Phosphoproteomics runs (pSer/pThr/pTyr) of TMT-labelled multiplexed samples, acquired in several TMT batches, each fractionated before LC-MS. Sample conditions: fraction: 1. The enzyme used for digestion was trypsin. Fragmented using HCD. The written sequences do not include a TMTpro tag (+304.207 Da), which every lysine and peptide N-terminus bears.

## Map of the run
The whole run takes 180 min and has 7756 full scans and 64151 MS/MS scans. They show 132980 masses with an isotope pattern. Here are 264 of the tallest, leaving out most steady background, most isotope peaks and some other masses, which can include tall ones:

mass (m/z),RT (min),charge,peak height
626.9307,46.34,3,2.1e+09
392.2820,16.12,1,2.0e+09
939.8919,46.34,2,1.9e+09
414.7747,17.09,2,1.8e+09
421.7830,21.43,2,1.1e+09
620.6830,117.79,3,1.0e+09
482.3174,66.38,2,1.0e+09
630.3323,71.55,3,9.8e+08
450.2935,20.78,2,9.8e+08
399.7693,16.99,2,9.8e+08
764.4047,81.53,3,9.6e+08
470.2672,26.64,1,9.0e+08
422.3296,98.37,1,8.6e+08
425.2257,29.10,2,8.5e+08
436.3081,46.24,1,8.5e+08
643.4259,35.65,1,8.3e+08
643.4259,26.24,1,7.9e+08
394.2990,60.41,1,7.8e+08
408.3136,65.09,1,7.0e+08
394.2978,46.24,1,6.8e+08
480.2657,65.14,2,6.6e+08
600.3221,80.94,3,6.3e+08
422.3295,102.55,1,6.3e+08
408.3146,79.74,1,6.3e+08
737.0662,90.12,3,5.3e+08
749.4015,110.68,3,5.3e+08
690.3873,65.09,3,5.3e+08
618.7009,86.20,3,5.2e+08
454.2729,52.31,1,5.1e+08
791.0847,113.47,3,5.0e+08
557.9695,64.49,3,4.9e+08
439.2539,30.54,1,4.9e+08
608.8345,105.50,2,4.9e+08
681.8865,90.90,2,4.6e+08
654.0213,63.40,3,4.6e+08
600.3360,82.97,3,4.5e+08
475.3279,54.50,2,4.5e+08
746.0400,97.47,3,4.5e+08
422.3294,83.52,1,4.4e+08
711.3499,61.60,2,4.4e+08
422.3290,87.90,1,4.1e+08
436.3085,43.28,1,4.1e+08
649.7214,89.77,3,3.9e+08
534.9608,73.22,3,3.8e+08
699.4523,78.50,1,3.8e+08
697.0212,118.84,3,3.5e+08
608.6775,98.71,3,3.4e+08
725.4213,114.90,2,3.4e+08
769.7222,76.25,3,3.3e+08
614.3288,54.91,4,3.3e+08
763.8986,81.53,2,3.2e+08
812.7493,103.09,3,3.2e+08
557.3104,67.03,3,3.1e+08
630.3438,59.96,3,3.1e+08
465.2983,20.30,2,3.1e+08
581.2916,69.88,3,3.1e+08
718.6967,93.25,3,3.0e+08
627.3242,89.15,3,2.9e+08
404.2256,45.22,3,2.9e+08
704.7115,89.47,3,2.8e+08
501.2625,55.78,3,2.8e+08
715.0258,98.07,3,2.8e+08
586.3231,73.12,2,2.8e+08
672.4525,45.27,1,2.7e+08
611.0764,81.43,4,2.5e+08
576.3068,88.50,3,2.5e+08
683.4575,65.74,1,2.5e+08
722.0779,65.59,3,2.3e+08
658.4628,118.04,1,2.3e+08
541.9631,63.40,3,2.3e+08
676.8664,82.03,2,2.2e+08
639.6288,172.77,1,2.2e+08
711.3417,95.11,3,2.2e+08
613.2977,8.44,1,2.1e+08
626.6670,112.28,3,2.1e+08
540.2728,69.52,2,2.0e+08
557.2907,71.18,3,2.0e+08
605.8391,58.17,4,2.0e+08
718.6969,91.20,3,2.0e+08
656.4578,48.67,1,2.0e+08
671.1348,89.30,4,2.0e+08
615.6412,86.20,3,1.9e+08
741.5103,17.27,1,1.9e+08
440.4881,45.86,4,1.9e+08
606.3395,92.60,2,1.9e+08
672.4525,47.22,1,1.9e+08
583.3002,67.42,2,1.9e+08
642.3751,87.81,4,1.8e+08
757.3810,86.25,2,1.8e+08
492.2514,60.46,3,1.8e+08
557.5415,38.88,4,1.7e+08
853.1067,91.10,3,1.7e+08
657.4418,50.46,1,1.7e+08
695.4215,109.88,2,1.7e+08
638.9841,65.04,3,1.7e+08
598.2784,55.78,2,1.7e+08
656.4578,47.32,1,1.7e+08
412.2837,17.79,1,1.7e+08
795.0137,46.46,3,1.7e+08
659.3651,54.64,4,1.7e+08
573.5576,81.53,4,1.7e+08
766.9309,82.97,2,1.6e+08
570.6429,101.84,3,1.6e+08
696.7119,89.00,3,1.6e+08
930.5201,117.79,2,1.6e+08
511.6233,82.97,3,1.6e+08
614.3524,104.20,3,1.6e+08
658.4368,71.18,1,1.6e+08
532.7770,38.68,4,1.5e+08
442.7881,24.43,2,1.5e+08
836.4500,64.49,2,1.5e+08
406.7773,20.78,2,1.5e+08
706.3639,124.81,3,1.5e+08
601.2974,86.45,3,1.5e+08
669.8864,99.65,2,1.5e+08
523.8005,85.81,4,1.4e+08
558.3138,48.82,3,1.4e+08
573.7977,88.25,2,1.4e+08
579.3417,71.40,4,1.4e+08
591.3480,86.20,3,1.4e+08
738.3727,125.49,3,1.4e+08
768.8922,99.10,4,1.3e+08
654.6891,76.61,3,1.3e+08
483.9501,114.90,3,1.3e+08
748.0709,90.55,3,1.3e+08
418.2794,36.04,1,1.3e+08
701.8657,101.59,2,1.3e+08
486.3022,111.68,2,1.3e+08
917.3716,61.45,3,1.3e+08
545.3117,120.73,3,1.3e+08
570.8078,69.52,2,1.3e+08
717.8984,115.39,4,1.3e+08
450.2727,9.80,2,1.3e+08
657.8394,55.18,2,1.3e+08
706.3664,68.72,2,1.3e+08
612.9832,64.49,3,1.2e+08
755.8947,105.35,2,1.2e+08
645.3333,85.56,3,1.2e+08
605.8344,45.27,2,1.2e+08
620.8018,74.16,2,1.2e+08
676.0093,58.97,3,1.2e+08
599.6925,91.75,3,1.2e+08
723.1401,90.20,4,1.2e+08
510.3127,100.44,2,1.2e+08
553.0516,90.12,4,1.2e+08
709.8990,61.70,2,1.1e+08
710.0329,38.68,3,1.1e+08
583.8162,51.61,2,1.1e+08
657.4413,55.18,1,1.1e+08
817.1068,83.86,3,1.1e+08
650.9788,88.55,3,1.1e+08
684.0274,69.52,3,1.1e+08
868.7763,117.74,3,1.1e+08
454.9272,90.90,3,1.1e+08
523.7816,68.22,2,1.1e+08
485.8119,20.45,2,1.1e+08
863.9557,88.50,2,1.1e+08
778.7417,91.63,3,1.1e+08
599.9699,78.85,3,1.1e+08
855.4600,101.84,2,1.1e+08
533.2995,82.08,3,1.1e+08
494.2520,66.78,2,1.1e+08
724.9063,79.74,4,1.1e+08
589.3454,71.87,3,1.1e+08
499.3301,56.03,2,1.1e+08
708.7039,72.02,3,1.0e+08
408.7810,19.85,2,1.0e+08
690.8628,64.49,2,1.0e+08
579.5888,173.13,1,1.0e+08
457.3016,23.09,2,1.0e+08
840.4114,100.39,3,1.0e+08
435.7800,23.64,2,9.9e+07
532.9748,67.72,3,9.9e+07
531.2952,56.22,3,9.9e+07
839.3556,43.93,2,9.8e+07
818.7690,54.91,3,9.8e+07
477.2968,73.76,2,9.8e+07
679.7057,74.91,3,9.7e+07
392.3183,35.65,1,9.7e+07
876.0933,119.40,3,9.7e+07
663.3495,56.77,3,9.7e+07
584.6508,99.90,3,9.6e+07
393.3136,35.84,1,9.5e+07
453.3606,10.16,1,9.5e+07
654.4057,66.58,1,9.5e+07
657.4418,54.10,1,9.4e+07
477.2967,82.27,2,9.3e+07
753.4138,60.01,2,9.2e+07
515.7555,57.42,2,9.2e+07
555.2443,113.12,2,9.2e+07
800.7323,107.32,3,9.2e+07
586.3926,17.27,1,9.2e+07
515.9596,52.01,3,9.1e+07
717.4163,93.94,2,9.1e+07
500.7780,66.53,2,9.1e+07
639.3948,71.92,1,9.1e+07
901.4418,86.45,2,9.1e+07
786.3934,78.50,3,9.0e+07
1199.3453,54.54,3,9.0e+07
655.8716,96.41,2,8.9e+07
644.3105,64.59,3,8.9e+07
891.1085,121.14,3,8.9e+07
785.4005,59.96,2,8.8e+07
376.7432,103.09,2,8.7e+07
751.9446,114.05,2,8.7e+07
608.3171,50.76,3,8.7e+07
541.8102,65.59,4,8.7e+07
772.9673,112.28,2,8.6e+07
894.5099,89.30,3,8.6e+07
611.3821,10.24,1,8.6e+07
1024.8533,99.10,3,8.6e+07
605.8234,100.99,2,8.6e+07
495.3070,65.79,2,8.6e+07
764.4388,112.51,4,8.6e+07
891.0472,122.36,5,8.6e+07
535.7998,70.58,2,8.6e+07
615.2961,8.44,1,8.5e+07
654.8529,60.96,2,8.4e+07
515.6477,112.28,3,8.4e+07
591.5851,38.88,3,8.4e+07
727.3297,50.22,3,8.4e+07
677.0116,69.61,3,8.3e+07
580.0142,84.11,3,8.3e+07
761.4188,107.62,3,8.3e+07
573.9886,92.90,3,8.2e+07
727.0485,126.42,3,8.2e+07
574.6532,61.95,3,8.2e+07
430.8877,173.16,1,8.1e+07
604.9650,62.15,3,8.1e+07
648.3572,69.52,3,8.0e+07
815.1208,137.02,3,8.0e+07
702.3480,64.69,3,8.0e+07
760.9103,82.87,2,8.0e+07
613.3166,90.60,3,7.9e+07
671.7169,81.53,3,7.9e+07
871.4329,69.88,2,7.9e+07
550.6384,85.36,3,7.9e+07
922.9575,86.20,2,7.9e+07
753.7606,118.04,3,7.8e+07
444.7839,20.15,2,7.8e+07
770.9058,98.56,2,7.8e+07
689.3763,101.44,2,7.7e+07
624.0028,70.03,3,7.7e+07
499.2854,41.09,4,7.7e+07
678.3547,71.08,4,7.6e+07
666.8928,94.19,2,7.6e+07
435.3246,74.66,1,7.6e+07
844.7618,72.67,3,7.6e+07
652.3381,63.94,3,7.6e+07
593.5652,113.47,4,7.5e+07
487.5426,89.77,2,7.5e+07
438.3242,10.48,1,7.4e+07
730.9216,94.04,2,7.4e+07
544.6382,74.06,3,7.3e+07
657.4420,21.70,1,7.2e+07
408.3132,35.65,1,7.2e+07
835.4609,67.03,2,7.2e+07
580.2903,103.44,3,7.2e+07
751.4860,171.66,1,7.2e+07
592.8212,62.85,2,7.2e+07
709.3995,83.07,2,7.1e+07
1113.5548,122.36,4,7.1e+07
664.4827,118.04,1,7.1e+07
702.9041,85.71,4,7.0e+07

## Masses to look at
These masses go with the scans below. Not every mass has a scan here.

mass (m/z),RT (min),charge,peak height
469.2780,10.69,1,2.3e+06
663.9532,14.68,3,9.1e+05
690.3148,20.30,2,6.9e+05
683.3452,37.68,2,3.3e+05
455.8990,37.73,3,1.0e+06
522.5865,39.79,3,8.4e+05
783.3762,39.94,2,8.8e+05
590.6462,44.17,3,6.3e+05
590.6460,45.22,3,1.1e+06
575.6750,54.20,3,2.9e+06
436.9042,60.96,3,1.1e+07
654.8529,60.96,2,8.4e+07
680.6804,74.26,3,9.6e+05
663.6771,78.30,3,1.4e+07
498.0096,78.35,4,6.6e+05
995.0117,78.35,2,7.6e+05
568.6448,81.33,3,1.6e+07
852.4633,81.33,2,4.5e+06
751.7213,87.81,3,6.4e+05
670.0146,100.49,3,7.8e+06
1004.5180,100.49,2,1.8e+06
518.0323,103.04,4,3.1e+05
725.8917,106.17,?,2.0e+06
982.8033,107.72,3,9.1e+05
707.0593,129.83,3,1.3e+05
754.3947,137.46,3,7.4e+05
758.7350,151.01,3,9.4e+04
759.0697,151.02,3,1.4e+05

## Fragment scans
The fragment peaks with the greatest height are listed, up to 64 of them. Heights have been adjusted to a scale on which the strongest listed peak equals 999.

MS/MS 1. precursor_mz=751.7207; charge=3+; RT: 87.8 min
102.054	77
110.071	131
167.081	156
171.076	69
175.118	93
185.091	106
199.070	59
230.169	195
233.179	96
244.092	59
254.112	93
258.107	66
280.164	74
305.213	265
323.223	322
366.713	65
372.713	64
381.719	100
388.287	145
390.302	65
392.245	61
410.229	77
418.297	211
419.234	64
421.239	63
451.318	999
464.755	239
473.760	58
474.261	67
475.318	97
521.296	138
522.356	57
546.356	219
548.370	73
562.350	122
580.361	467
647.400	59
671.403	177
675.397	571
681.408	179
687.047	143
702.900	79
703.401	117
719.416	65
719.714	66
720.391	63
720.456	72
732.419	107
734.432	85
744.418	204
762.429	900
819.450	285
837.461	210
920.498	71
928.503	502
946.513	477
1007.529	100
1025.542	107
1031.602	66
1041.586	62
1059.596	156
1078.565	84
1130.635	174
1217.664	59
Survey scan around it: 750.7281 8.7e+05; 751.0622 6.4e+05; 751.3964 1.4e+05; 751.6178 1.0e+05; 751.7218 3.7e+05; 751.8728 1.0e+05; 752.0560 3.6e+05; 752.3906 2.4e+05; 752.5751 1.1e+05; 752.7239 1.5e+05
Assignments:
451.318 y1 +K
580.361 y2 +E
681.408 y3 +T
418.297 b1 +L
475.318 b2 +G
546.356 b3 +A
675.397 b4 +E
762.429 b5 +S
946.513 b7 +PS
1059.596 b8 +I
1130.635 b9 +A
1217.664 b10 +S
562.350 y2-H2O
837.461 y5-H3PO4
419.234 y5-H3PO4++
1025.542 y7-H3PO4
744.418 b5-H2O
928.503 b7-H2O
1041.586 b8-H2O
390.302 a1
647.400 a4
734.432 a5
1031.602 a8
167.081 int(SP-H2O)
185.091 int(SP)
258.107 int(GAE)
102.054 E immonium
305.213 whole tag
Putative peptide: LGAESPSIASTSS[Phospho]TEK [0.65]; or LGAESPSIASTS[Phospho]STEK [0.35]

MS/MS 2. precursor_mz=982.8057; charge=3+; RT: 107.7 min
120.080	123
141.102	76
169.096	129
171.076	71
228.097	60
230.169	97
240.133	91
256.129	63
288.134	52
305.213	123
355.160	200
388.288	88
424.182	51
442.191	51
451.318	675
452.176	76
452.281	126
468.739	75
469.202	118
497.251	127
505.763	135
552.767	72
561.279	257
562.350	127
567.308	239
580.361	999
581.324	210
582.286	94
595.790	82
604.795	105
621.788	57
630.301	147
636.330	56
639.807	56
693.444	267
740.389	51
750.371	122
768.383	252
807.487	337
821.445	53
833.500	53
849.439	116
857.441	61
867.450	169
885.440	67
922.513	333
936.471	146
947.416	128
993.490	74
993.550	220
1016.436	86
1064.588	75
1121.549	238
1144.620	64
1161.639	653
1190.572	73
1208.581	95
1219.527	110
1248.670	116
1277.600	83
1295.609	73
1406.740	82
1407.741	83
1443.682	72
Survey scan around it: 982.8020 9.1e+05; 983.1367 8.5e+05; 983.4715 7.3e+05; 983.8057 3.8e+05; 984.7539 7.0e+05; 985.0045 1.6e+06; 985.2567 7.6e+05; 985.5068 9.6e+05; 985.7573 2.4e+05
Assignments:
451.318 y1 +K
580.361 y2 +E
693.444 y3 +I
807.487 y4 +N
922.513 y5 +D
993.550 y6 +A
1064.588 y7 +A
1161.639 y8 +P
581.324 y8++
1248.670 y9 +S
1406.740 y11 +GT
452.281 b1 +F
567.308 b2 +D
947.416 b5 +S[Phospho]NV
1219.527 b8 +SGQ
562.350 y2-H2O
1144.620 y8-NH3
636.330 b3-H3PO4
750.371 b4-H3PO4
849.439 b5-H3PO4
936.471 b6-H3PO4
1016.436 b6-H2O
993.490 b7-H3PO4
1121.549 b8-H3PO4
1208.581 b9-H3PO4
1295.609 b10-H3PO4
141.102 int(PA-CO)
169.096 int(PA)
240.133 int(PAA)
256.129 int(SPA)
355.160 int(PAAD)
469.202 int(PAADN)
582.286 int(PAADNI)
120.080 F immonium
305.213 whole tag
1407.741 y11 M+1
Putative peptide: FDS[Phospho]NVSGQSSFGTSPAADNIEK [0.75]; or FDSNVS[Phospho]GQSSFGTSPAADNIEK [0.20]

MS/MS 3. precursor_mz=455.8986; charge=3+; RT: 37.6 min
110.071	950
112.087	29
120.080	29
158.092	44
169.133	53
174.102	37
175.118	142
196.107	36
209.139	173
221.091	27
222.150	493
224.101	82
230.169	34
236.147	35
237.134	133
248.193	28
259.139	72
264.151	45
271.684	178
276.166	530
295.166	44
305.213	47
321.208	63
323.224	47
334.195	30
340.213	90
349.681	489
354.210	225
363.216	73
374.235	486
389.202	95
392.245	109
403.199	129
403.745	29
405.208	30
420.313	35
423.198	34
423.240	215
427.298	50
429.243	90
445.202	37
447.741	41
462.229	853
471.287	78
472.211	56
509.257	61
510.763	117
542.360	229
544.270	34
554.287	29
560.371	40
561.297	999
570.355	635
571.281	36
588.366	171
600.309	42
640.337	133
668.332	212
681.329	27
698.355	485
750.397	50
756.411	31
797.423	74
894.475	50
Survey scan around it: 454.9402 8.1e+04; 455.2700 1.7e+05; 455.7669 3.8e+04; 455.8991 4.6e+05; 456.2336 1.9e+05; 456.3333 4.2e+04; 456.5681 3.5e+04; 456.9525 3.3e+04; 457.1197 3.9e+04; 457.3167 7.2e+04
Assignments:
175.118 y1 +R
276.166 y2 +T
405.208 y3 +E
462.229 y4 +G
561.297 y5 +V
698.355 y6 +H
349.681 y6++
797.423 y7 +V
894.475 y8 +P
447.741 y8++
472.211 b1 +S[Phospho]
668.332 b3 +PV
403.199 b4++ +H
158.092 y1-NH3
259.139 y2-NH3
445.202 y4-NH3
544.270 y5-NH3
681.329 y6-NH3
471.287 b2-H3PO4
570.355 b3-H3PO4
354.210 b4-H3PO4++
403.745 b5-H3PO4++
640.337 a3
423.240 precursor-H3PO4+++
209.139 int(VH-CO)
237.134 int(VH)
423.198 int(HVGE)
110.071 H immonium
112.087 R-NH3 immonium
305.213 whole tag
Putative peptide: S[Phospho]PVHVGETR [0.99]

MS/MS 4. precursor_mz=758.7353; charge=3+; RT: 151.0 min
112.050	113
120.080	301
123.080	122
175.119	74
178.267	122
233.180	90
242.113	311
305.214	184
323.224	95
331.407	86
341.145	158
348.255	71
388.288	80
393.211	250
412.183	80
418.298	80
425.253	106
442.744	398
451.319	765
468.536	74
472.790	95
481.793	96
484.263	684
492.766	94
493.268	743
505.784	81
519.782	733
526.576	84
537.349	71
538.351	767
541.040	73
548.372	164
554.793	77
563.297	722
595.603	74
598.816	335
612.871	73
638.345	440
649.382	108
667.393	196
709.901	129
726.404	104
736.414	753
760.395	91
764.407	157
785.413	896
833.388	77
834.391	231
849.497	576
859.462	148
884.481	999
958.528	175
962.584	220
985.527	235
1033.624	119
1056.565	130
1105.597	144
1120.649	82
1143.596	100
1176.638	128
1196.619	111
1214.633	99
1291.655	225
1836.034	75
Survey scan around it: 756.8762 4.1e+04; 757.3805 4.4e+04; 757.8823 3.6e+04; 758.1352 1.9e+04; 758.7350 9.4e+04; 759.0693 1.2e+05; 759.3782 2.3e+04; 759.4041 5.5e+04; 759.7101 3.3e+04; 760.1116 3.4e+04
Assignments:
451.319 y1 +K
538.351 y2 +S
667.393 y3 +E
834.391 y4 +S[Phospho]
638.345 b3 +GFE
785.413 b4 +F
884.481 b5 +V
985.527 b6 +T
1056.565 b7 +A
1143.596 b8 +S
1214.633 b9 +A
649.382 y3-H2O
736.414 y4-H3PO4
849.497 y5-H3PO4
425.253 y5-H3PO4++
962.584 y6-H3PO4
481.793 y6-H3PO4++
1033.624 y7-H3PO4
1120.649 y8-H3PO4
1196.619 b9-H2O
120.080 F immonium
305.214 whole tag
Putative peptide: GFEFVTASALIS[Phospho]ESK [0.99]

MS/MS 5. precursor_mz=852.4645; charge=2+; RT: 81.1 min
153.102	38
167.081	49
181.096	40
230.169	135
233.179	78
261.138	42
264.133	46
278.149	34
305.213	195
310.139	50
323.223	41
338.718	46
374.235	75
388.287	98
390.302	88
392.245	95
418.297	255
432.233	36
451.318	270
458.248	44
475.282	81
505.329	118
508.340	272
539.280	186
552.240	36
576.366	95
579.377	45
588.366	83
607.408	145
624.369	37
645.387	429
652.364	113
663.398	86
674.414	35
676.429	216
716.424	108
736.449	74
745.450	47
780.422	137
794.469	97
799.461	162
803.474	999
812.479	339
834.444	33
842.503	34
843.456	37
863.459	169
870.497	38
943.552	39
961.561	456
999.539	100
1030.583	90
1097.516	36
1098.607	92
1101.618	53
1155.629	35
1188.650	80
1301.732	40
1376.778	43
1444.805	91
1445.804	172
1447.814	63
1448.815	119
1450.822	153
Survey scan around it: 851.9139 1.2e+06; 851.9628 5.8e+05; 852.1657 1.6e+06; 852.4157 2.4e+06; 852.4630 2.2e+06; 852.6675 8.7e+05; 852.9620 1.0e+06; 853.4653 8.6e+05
Assignments:
451.318 y1 +K
508.340 y2 +G
607.408 y3 +V
736.449 y4 +E
961.561 y6 +PQ
418.297 b1 +L
505.329 b2 +S
576.366 b3 +A
1097.516 b7
943.552 y6-H2O
1030.583 y7-H3PO4
1101.618 y8-H3PO4
1188.650 y9-H3PO4
645.387 b4-H3PO4
870.497 b6-H3PO4
999.539 b7-H3PO4
1098.607 b8-H3PO4
1155.629 b9-H3PO4
390.302 a1
803.474 precursor-H3PO4++
843.456 precursor-H2O++
305.213 whole tag
Putative peptide: LSAS[Phospho]PQEVGK [0.99]

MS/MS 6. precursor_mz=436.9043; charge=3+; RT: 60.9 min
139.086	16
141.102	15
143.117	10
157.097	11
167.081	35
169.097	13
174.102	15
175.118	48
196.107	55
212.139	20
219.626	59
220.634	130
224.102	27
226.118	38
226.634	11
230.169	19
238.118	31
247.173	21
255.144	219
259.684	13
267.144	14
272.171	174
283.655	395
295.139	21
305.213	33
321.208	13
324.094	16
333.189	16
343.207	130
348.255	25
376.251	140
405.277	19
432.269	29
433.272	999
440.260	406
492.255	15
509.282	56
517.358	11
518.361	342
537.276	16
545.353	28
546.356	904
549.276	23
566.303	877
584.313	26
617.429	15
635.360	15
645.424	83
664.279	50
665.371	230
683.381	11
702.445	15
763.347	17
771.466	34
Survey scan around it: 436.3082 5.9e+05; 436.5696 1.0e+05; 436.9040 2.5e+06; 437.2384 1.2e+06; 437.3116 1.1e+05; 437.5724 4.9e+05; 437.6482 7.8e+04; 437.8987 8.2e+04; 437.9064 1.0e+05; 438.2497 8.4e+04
Assignments:
175.118 y1 +R
272.171 y2 +P
343.207 y3 +A
440.260 y4 +P
220.634 y4++
664.279 y6 +GS[Phospho]
763.347 y7 +V
376.251 b1 +A
433.272 b2 +G
546.356 b3 +I
645.424 b4 +V
702.445 b5 +G
255.144 y2-NH3
509.282 y5-H3PO4
566.303 y6-H3PO4
283.655 y6-H3PO4++
665.371 y7-H3PO4
333.189 y7-H3PO4++
771.466 b6-H3PO4
348.255 a1
405.277 a2
518.361 a3
617.429 a4
141.102 int(PA-CO)
157.097 int(VG)
169.097 int(PA)
324.094 int(VGS[Phospho])
305.213 whole tag
Putative peptide: AGIVGS[Phospho]PAPR [0.99]

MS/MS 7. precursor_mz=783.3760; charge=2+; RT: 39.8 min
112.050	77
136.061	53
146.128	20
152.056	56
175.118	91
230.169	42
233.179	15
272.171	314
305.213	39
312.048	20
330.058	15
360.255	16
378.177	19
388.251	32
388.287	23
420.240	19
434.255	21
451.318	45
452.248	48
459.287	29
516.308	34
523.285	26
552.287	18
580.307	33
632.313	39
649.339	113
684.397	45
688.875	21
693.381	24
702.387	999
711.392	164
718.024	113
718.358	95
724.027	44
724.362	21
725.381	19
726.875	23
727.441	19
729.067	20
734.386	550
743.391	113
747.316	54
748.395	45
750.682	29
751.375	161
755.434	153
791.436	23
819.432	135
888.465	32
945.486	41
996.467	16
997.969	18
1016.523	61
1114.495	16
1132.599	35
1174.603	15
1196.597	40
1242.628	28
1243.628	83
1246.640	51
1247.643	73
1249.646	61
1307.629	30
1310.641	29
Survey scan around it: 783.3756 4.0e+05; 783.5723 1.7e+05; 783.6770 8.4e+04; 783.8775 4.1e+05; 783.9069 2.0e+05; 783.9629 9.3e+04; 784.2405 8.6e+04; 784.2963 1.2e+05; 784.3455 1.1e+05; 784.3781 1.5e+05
Assignments:
175.118 y1 +R
272.171 y2 +P
747.316 y7
1114.495 y12
452.248 b1 +M[Oxidation]
523.285 b2 +A
580.307 b3 +G
748.395 b5 +PA
819.432 b6 +A
552.287 y6-H3PO4
649.339 y7-H3PO4
888.465 y10-H3PO4
945.486 y11-H3PO4
1016.523 y12-H3PO4
459.287 b2-CH4SO
516.308 b3-CH4SO
684.397 b5-CH4SO
755.434 b6-CH4SO
1196.597 b11-H3PO4
791.436 a6
734.386 precursor-H3PO4++
751.375 precursor-CH4SO++
305.213 whole tag
Putative peptide: M[Oxidation]AGPAAPPGGS[Phospho]PR [0.95]

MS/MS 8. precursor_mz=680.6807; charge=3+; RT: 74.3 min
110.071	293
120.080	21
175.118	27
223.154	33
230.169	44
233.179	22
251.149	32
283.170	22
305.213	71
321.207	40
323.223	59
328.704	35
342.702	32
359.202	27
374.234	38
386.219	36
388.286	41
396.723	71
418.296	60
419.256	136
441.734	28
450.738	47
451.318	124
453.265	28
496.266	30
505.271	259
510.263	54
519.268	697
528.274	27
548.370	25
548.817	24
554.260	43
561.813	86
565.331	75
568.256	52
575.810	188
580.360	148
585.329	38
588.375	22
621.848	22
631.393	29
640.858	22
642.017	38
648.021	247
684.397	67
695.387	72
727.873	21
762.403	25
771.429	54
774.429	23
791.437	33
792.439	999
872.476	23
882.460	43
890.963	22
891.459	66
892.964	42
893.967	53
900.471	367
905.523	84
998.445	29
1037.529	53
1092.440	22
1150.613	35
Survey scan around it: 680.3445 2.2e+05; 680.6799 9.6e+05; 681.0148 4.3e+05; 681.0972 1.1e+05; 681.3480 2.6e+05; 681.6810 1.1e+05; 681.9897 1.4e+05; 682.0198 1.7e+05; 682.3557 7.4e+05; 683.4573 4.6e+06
Assignments:
451.318 y1 +K
580.360 y2 +E
695.387 y3 +D
792.439 y4 +P
396.723 y4++
905.523 y5 +L
453.265 y5++
419.256 b1 +N
998.445 b6
568.256 b7++ +H
774.429 y4-H2O
762.403 y11-H3PO4++
585.329 b3-H3PO4
684.397 b4-H3PO4
771.429 b5-H3PO4
900.471 b6-H3PO4
1037.529 b7-H3PO4
519.268 b7-H3PO4++
1150.613 b8-H3PO4
575.810 b8-H3PO4++
648.021 precursor-H3PO4+++
223.154 int(HL-CO)
251.149 int(HL)
110.071 H immonium
305.213 whole tag
Putative peptide: NPS[Phospho]VSEHLPDEK [0.85]; or NPSVS[Phospho]EHLPDEK [0.10]

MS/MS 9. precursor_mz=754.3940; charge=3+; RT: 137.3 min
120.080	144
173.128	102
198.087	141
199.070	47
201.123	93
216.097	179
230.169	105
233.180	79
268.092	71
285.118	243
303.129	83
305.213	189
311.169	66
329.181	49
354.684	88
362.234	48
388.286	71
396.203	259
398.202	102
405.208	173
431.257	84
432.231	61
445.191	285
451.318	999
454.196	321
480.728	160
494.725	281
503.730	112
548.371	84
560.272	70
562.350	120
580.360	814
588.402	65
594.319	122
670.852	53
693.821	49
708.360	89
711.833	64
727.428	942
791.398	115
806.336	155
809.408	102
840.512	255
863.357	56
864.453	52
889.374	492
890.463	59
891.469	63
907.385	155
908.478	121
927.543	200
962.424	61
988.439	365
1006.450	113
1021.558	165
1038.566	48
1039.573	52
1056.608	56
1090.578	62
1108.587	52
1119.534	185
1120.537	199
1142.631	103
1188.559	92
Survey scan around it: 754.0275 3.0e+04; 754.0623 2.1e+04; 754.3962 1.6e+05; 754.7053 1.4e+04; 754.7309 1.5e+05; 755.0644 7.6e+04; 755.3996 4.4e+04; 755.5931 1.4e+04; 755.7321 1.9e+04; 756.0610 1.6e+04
Assignments:
451.318 y1 +K
580.360 y2 +E
727.428 y3 +F
840.512 y4 +L
927.543 y5 +S
1142.631 y7 +SQ
362.234 b1 +G
806.336 b4 +S[Phospho]YN
907.385 b5 +T
1006.450 b6 +V
1119.534 b7 +L
562.350 y2-H2O
1038.566 y6-NH3
431.257 b2-H3PO4
594.319 b3-H3PO4
708.360 b4-H3PO4
809.408 b5-H3PO4
889.374 b5-H2O
908.478 b6-H3PO4
988.439 b6-H2O
1021.558 b7-H3PO4
1108.587 b8-H3PO4
1188.559 b8-H2O
173.128 int(TV-CO)
198.087 int(NT-H2O)
201.123 int(TV)
216.097 int(NT)
285.118 int(SQS-H2O)
303.129 int(SQS)
311.169 int(LSQ-H2O)
329.181 int(LSQ)
120.080 F immonium
305.213 whole tag
1039.573 y6-NH3 M+1
1120.537 b7 M+1
Putative peptide: GS[Phospho]YNTVLSQSLFEK [0.99]

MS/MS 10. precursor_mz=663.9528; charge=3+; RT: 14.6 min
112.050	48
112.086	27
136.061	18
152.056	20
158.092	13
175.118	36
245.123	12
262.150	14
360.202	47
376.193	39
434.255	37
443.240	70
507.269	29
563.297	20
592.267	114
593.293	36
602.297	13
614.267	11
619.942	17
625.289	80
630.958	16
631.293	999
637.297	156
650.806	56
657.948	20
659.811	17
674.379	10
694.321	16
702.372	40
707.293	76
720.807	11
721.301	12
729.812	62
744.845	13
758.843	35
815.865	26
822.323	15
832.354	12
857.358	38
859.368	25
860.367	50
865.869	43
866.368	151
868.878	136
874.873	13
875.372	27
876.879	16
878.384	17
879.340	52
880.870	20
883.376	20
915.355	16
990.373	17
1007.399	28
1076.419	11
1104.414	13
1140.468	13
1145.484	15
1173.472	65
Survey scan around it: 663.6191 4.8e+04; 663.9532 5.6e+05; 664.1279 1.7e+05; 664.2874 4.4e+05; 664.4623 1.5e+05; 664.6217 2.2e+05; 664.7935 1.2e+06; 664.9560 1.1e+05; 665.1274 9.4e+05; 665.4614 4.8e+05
Assignments:
175.118 y1 +R
262.150 y2 +S
376.193 y3 +N
592.267 y5 +SE
707.293 y6 +D
822.323 y7 +D
879.340 y8 +G
1007.399 y9 +Q
434.255 b1 +E
563.297 b2 +E
360.202 b3++ +R
158.092 y1-NH3
245.123 y2-NH3
990.373 y9-NH3
1076.419 y10-H3PO4
1173.472 y11-H3PO4
729.812 y13-H3PO4++
702.372 b3-NH3
443.240 b5-H3PO4++
507.269 b6-H3PO4++
593.293 b8-H3PO4++
650.806 b9-H3PO4++
694.321 b10-H3PO4++
758.843 b11-H3PO4++
815.865 b12-H3PO4++
631.293 precursor-H3PO4+++
657.948 precursor-H2O+++
112.086 R-NH3 immonium
Putative peptide: EERPS[Phospho]QGDDSENSR [0.99]

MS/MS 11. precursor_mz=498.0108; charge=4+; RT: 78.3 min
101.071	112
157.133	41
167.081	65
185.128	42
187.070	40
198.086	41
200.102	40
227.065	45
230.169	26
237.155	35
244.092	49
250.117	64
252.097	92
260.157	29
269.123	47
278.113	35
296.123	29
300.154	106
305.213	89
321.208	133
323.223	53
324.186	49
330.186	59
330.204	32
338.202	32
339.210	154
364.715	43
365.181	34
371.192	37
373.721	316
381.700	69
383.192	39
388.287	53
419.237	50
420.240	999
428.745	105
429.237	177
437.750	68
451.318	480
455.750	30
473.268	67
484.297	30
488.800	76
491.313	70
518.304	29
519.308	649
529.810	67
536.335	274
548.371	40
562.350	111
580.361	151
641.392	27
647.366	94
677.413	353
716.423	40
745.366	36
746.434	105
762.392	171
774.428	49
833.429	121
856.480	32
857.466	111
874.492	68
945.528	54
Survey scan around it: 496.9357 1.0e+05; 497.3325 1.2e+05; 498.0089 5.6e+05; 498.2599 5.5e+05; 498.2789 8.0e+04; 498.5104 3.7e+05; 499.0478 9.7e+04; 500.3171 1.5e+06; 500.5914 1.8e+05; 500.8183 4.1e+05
Assignments:
451.318 y1 +K
580.361 y2 +E
677.413 y3 +P
339.210 y3++
420.240 b1 +D
519.308 b2 +V
647.366 b3 +Q
762.392 b4 +D
833.429 b5 +A
562.350 y2-H2O
330.204 y3-H2O++
746.434 y4-H3PO4
373.721 y4-H3PO4++
874.492 y5-H3PO4
437.750 y5-H3PO4++
945.528 y6-H3PO4
473.268 y6-H3PO4++
529.810 y7-H3PO4++
745.366 b4-NH3
491.313 a2
157.133 int(AI-CO)
185.128 int(AI)
187.070 int(DA)
200.102 int(AQ)
244.092 int(QD)
300.154 int(DAI)
371.192 int(DAIA)
101.071 Q immonium
305.213 whole tag
Putative peptide: DVQDAIAQS[Phospho]PEK [0.99]

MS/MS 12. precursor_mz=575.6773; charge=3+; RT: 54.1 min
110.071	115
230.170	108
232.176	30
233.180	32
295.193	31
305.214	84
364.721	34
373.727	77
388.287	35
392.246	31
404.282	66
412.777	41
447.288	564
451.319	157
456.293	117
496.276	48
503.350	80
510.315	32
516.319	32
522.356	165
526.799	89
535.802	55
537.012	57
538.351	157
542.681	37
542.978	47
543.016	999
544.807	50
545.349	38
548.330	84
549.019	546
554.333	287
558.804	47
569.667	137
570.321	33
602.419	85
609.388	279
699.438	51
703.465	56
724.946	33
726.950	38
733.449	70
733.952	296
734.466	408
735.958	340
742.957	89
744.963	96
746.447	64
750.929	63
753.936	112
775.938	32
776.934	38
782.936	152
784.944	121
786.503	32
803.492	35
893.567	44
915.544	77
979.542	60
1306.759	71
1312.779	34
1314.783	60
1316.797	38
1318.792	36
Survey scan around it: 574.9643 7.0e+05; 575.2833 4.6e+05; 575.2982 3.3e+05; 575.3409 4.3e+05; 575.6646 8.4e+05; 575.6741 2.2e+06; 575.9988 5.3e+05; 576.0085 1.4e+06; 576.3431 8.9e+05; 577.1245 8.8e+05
Assignments:
451.319 y1 +K
538.351 y2 +S
734.466 y4 +PV
392.246 b1 +S
412.777 b2++ +K
496.276 b3++ +S[Phospho]
544.807 b4++ +P
803.492 y5-H3PO4
893.567 b3-H3PO4
447.288 b3-H3PO4++
535.802 b4-H2O++
545.349 b5-H3PO4++
543.016 precursor-H3PO4+++
569.667 precursor-H2O+++
305.214 whole tag
Putative peptide: SKS[Phospho]PVSK [0.99]

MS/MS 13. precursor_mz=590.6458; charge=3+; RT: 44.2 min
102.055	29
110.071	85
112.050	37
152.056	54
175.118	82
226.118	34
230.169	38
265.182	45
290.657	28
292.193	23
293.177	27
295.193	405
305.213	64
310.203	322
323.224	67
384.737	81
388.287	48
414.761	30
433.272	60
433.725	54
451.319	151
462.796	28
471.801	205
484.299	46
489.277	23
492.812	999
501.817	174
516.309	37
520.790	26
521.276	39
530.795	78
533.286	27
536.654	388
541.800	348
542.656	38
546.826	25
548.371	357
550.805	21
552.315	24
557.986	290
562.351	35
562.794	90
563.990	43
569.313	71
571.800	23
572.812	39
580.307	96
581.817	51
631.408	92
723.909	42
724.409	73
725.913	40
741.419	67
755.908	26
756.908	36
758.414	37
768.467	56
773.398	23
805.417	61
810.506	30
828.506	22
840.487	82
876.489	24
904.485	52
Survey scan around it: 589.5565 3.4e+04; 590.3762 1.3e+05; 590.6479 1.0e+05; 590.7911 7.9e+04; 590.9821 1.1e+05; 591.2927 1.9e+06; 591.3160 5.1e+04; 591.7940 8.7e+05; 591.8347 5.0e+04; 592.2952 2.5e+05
Assignments:
451.319 y1 +K
548.371 y2 +P
433.725 y4++ +HT[Phospho]
433.272 b1 +Q
580.307 b2 +M[Oxidation]
805.417 b4 +PQ
904.485 b5 +V
521.276 b6++ +H
631.408 y3-H3PO4
768.467 y4-H3PO4
384.737 y4-H3PO4++
546.826 y7-H3PO4++
516.309 b2-CH4SO
741.419 b4-CH4SO
840.487 b5-CH4SO
562.794 b7-H3PO4++
552.315 a2
876.489 a5
557.986 precursor-H3PO4+++
569.313 precursor-CH4SO+++
110.071 H immonium
305.213 whole tag
Putative peptide: QM[Oxidation]PQVHT[Phospho]PK [0.99]

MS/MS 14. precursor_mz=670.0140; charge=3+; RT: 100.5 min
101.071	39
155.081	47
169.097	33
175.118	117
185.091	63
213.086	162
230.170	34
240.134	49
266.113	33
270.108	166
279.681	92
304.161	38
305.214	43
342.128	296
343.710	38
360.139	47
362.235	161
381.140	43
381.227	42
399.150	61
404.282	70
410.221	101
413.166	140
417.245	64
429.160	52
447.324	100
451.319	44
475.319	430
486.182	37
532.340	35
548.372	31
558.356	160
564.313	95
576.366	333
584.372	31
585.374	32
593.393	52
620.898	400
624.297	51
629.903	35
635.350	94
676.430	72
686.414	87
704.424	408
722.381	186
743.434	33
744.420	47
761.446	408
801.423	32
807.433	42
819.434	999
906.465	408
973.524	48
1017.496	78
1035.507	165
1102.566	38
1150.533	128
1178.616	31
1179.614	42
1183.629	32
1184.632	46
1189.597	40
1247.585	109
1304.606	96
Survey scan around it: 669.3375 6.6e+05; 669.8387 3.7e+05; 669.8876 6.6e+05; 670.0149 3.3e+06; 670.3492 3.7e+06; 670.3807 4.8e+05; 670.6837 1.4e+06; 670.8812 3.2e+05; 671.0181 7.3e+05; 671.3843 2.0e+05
Assignments:
175.118 y1 +R
304.161 y2 +E
417.245 y3 +L
564.313 y4 +F
635.350 y5 +A
722.381 y6 +S
819.434 y7 +P
410.221 y7++
906.465 y8 +S
1035.507 y9 +E
1150.533 y10 +D
1247.585 y11 +P
624.297 y11++
1304.606 y12 +G
362.235 b1 +G
475.319 b2 +I
576.366 b3 +T
704.424 b4 +Q
761.446 b5 +G
973.524 b7 +PD
1102.566 b8 +E
1189.597 b9 +S
801.423 y7-H2O
1017.496 y9-H2O
558.356 b3-H2O
686.414 b4-H2O
743.434 b5-H2O
744.420 b5-NH3
447.324 a2
548.372 a3
676.430 a4
155.081 int(GP)
185.091 int(SP)
213.086 int(PD)
270.108 int(GPD)
342.128 int(PDE)
399.150 int(GPDE)
429.160 int(PDES)
101.071 Q immonium
305.214 whole tag
Putative peptide: GITQGPDESPSAFLER [0.99]

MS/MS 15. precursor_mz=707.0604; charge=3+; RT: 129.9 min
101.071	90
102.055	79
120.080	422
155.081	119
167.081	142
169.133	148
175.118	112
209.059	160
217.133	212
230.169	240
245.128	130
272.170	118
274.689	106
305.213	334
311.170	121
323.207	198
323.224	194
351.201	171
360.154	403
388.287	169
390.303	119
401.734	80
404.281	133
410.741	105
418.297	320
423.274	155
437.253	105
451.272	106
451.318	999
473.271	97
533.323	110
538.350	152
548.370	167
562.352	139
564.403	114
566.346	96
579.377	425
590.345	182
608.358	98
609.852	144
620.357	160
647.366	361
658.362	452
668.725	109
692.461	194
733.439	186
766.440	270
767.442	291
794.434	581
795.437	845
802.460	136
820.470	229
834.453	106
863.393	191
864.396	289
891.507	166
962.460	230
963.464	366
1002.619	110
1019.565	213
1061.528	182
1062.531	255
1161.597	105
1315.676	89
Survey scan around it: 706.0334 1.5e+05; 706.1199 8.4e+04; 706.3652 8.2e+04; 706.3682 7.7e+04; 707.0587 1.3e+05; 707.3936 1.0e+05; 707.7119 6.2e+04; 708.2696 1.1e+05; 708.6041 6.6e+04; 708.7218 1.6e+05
Assignments:
451.318 y1 +K
579.377 y2 +Q
692.461 y3 +L
418.297 b1 +I
533.323 b2 +D
620.357 b3 +S
733.439 b4 +L
820.470 b5 +S
891.507 b6 +A
1019.565 b7 +Q
562.352 y2-NH3
1002.619 y6-H3PO4
802.460 b5-H2O
390.303 a1
101.071 Q immonium
305.213 whole tag
Putative peptide: IDSLSAQLS[Phospho]QLQK [0.99]

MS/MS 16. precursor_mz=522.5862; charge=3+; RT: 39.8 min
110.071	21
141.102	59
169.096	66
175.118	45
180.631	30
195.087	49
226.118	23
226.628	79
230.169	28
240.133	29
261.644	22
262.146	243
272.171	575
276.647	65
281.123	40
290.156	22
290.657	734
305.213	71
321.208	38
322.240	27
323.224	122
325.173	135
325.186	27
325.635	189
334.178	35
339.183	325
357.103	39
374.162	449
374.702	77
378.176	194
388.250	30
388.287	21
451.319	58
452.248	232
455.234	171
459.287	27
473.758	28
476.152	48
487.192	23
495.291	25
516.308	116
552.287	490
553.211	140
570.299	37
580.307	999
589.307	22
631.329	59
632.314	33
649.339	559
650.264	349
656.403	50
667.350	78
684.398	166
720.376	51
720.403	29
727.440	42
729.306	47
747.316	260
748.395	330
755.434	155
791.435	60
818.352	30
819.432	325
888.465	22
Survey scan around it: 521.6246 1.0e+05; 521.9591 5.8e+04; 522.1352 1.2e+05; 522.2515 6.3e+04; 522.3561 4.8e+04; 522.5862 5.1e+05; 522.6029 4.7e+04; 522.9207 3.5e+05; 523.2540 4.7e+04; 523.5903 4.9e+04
Same neutral mass as scan 7, at another charge and at about the same time. The peaks in common include scan 7's b1, b3, b5, b6, y1, y2 and y7.
Assignments:
175.118 y1 +R
272.171 y2 +P
553.211 y5 +GGS[Phospho]
650.264 y6 +P
325.635 y6++
747.316 y7 +P
374.162 y7++
818.352 y8 +A
452.248 b1 +M[Oxidation]
580.307 b3 +AG
748.395 b5 +PA
819.432 b6 +A
455.234 y5-H3PO4
552.287 y6-H3PO4
276.647 y6-H3PO4++
649.339 y7-H3PO4
729.306 y7-H2O
325.173 y7-H3PO4++
720.376 y8-H3PO4
888.465 y10-H3PO4
459.287 b2-CH4SO
516.308 b3-CH4SO
684.398 b5-CH4SO
755.434 b6-CH4SO
495.291 a2
720.403 a5
791.435 a6
141.102 int(PA-CO)
169.096 int(PA)
226.118 int(AGP)
240.133 int(PAA)
476.152 int(PPGGS[Phospho])
305.213 whole tag
Putative peptide: M[Oxidation]AGPAAPPGGS[Phospho]PR [0.99]

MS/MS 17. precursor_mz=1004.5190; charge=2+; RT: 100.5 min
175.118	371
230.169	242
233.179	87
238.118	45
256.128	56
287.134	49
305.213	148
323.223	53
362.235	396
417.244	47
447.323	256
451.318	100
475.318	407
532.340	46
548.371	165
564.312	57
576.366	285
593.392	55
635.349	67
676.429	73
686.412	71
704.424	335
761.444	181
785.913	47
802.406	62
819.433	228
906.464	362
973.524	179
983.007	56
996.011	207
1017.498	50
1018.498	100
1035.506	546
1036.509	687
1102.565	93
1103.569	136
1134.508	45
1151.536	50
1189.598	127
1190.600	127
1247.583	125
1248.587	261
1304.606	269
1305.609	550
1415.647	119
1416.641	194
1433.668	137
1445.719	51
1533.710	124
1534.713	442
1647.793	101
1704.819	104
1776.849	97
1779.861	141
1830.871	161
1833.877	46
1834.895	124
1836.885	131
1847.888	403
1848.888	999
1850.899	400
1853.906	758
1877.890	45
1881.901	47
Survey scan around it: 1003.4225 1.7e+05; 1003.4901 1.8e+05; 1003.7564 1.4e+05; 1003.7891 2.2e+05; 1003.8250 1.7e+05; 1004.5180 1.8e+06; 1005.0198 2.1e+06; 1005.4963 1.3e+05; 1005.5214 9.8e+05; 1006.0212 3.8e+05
Same neutral mass as scan 14, in a different charge state and at about the same time. Shared peaks include that scan's y3, y4, y5, y7, y8, y9, y11 and y12.
Assignments:
175.118 y1 +R
417.244 y3 +LE
564.312 y4 +F
635.349 y5 +A
819.433 y7 +PS
906.464 y8 +S
1035.506 y9 +E
1247.583 y11 +PD
1304.606 y12 +G
1533.710 y14 +TQ
362.235 b1 +G
475.318 b2 +I
576.366 b3 +T
704.424 b4 +Q
761.444 b5 +G
973.524 b7 +PD
1102.565 b8 +E
1189.598 b9 +S
287.134 y2-NH3
802.406 y7-NH3
1017.498 y9-H2O
1415.647 y13-NH3
686.412 b4-H2O
447.323 a2
548.371 a3
676.429 a4
238.118 int(PSA-H2O)
256.128 int(PSA)
305.213 whole tag
1036.509 y9 M+1
1190.600 b9 M+1
1416.641 y13-NH3 M+1
Putative peptide: GITQGPDESPSAFLER [0.99]

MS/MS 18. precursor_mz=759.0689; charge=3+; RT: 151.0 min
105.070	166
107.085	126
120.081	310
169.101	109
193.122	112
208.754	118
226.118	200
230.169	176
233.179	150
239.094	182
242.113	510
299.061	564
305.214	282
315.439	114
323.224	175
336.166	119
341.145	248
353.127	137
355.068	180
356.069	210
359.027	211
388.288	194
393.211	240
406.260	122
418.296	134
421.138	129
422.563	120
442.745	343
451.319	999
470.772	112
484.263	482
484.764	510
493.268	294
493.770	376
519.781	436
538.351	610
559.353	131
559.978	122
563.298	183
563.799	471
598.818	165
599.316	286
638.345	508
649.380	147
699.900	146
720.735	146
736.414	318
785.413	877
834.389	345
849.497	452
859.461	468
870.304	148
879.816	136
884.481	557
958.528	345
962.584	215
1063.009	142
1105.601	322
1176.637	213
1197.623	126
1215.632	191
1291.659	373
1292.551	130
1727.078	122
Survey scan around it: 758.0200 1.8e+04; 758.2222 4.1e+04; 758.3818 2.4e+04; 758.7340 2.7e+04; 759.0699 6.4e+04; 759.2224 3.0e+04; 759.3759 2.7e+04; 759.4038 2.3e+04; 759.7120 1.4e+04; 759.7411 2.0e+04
Assignments:
451.319 y1 +K
538.351 y2 +S
834.389 y4 +S[Phospho]E
638.345 b3 +GFE
785.413 b4 +F
884.481 b5 +V
649.380 y3-H2O
736.414 y4-H3PO4
849.497 y5-H3PO4
962.584 y6-H3PO4
120.081 F immonium
305.214 whole tag
Putative peptide: GFEFVTASALIS[Phospho]ESK at M+1 [0.95]

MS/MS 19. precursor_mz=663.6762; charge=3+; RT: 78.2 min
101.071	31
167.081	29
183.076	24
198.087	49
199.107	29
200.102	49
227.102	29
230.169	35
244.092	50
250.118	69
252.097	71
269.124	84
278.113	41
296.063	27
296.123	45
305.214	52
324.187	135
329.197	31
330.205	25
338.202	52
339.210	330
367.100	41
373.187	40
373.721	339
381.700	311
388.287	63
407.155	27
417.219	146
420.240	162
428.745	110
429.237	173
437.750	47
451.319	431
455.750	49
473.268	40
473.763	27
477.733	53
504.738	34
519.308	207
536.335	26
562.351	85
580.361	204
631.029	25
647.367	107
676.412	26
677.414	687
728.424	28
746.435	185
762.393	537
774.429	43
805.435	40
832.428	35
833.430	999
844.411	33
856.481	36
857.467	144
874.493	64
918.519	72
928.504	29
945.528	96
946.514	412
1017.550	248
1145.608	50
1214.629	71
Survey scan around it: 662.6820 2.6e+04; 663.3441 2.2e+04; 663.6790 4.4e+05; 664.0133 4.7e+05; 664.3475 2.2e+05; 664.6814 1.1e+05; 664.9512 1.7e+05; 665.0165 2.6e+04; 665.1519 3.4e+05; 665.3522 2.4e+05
Same neutral mass as scan 11, at another charge and at about the same time. Recurring here: scan 11's b2, b3, b4, b5, y1, y2, y3 and y3++.
Assignments:
451.319 y1 +K
580.361 y2 +E
677.414 y3 +P
339.210 y3++
844.411 y4 +S[Phospho]
420.240 b1 +D
519.308 b2 +V
647.367 b3 +Q
762.393 b4 +D
833.430 b5 +A
946.514 b6 +I
1017.550 b7 +A
1145.608 b8 +Q
562.351 y2-H2O
330.205 y3-H2O++
746.435 y4-H3PO4
373.721 y4-H3PO4++
874.493 y5-H3PO4
437.750 y5-H3PO4++
477.733 y5-H2O++
945.528 y6-H3PO4
473.268 y6-H3PO4++
928.504 b6-H2O
1214.629 b9-H3PO4
805.435 a5
918.519 a6
199.107 int(PE-CO)
200.102 int(AQ)
227.102 int(PE)
244.092 int(QD)
296.063 int(QS[Phospho])
367.100 int(AQS[Phospho])
101.071 Q immonium
305.214 whole tag
Putative peptide: DVQDAIAQS[Phospho]PEK [0.99]

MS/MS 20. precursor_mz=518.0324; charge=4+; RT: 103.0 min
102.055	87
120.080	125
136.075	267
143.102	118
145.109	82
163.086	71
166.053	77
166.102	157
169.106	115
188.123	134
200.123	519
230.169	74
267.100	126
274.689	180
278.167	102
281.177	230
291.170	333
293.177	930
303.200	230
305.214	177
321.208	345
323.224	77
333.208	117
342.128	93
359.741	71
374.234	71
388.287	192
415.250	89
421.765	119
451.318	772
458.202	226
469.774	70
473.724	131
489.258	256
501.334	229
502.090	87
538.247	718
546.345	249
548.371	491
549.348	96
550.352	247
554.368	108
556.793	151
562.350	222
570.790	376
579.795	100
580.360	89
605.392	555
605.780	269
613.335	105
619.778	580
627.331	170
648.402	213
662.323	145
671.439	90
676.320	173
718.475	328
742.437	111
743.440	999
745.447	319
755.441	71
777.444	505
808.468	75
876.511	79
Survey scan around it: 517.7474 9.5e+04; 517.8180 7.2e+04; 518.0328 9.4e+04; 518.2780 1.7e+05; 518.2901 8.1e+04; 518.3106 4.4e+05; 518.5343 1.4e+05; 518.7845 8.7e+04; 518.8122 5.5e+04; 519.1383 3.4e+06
Assignments: nothing assigned
Putative peptide: none found

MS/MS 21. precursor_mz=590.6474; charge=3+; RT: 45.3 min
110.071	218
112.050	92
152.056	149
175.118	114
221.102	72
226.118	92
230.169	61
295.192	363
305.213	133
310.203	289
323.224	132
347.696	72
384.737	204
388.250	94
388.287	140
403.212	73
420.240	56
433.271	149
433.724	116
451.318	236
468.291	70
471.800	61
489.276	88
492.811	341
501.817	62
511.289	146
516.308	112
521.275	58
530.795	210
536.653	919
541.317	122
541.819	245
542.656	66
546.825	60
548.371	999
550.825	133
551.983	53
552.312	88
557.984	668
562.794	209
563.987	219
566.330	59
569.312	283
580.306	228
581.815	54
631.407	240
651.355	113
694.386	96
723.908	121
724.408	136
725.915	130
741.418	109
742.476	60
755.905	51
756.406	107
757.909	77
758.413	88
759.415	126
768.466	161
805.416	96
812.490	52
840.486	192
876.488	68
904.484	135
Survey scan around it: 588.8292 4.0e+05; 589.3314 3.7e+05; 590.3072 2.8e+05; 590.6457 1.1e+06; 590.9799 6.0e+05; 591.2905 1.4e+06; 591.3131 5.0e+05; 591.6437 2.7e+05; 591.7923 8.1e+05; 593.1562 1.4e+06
The same precursor as scan 13. Recurring here: scan 13's b1, b2, b4, b5, b6++, y1, y2 and y4++.
Assignments:
451.318 y1 +K
548.371 y2 +P
433.724 y4++ +HT[Phospho]
433.271 b1 +Q
580.306 b2 +M[Oxidation]
805.416 b4 +PQ
904.484 b5 +V
521.275 b6++ +H
631.407 y3-H3PO4
768.466 y4-H3PO4
384.737 y4-H3PO4++
546.825 y7-H3PO4++
516.308 b2-CH4SO
741.418 b4-CH4SO
840.486 b5-CH4SO
562.794 b7-H3PO4++
552.312 a2
876.488 a5
557.984 precursor-H3PO4+++
569.312 precursor-CH4SO+++
110.071 H immonium
305.213 whole tag
Putative peptide: QM[Oxidation]PQVHT[Phospho]PK [0.99]

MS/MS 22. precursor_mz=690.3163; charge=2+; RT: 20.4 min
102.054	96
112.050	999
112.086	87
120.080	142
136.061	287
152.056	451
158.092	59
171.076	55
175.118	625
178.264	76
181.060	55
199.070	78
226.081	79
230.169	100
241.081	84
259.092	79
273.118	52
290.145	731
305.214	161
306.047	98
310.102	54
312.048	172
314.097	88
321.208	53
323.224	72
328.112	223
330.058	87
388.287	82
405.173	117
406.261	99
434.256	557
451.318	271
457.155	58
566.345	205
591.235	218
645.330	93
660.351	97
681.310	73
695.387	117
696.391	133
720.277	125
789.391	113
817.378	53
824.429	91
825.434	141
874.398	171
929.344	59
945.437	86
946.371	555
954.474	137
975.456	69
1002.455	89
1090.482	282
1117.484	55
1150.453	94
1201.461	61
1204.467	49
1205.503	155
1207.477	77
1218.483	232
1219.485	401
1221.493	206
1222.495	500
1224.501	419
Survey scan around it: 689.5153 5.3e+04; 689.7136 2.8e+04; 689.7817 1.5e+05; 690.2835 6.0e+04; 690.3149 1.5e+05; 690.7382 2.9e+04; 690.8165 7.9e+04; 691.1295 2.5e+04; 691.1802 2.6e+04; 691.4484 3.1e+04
Assignments:
175.118 y1 +R
290.145 y2 +D
405.173 y3 +D
591.235 y5 +GE
720.277 y6 +E
946.371 y8 +PE
434.256 b1 +E
660.351 b3 +PE
789.391 b4 +E
975.456 b6 +GE
1090.482 b7 +D
1205.503 b8 +D
158.092 y1-NH3
273.118 y2-NH3
929.344 y8-NH3
406.261 a1
681.310 precursor-H2O++
102.054 E immonium
112.086 R-NH3 immonium
305.214 whole tag
Putative peptide: EPEEGEDDR [0.99]

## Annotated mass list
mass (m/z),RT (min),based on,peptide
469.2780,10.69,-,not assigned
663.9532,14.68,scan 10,EERPS[Phospho]QGDDSENSR
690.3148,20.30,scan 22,EPEEGEDDR
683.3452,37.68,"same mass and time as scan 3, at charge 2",S[Phospho]PVHVGETR
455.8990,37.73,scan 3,S[Phospho]PVHVGETR
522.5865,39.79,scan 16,M[Oxidation]AGPAAPPGGS[Phospho]PR
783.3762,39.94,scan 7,M[Oxidation]AGPAAPPGGS[Phospho]PR
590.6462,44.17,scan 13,QM[Oxidation]PQVHT[Phospho]PK
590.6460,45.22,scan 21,QM[Oxidation]PQVHT[Phospho]PK
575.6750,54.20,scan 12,SKS[Phospho]PVSK
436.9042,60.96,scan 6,AGIVGS[Phospho]PAPR
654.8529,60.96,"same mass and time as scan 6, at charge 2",AGIVGS[Phospho]PAPR
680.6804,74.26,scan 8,NPS[Phospho]VSEHLPDEK (site uncertain)
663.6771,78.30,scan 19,DVQDAIAQS[Phospho]PEK
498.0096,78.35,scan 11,DVQDAIAQS[Phospho]PEK
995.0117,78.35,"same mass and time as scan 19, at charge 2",DVQDAIAQS[Phospho]PEK
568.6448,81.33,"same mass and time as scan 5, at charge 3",LSAS[Phospho]PQEVGK
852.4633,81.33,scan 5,LSAS[Phospho]PQEVGK
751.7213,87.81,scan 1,LGAESPSIASTSS[Phospho]TEK (site uncertain)
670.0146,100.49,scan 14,GITQGPDESPSAFLER
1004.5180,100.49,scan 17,GITQGPDESPSAFLER
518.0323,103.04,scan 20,not assigned
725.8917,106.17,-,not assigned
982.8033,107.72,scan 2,FDS[Phospho]NVSGQSSFGTSPAADNIEK (site uncertain)
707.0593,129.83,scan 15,IDSLSAQLS[Phospho]QLQK
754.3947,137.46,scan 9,GS[Phospho]YNTVLSQSLFEK
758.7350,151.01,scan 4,GFEFVTASALIS[Phospho]ESK
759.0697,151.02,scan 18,GFEFVTASALIS[Phospho]ESK at M+1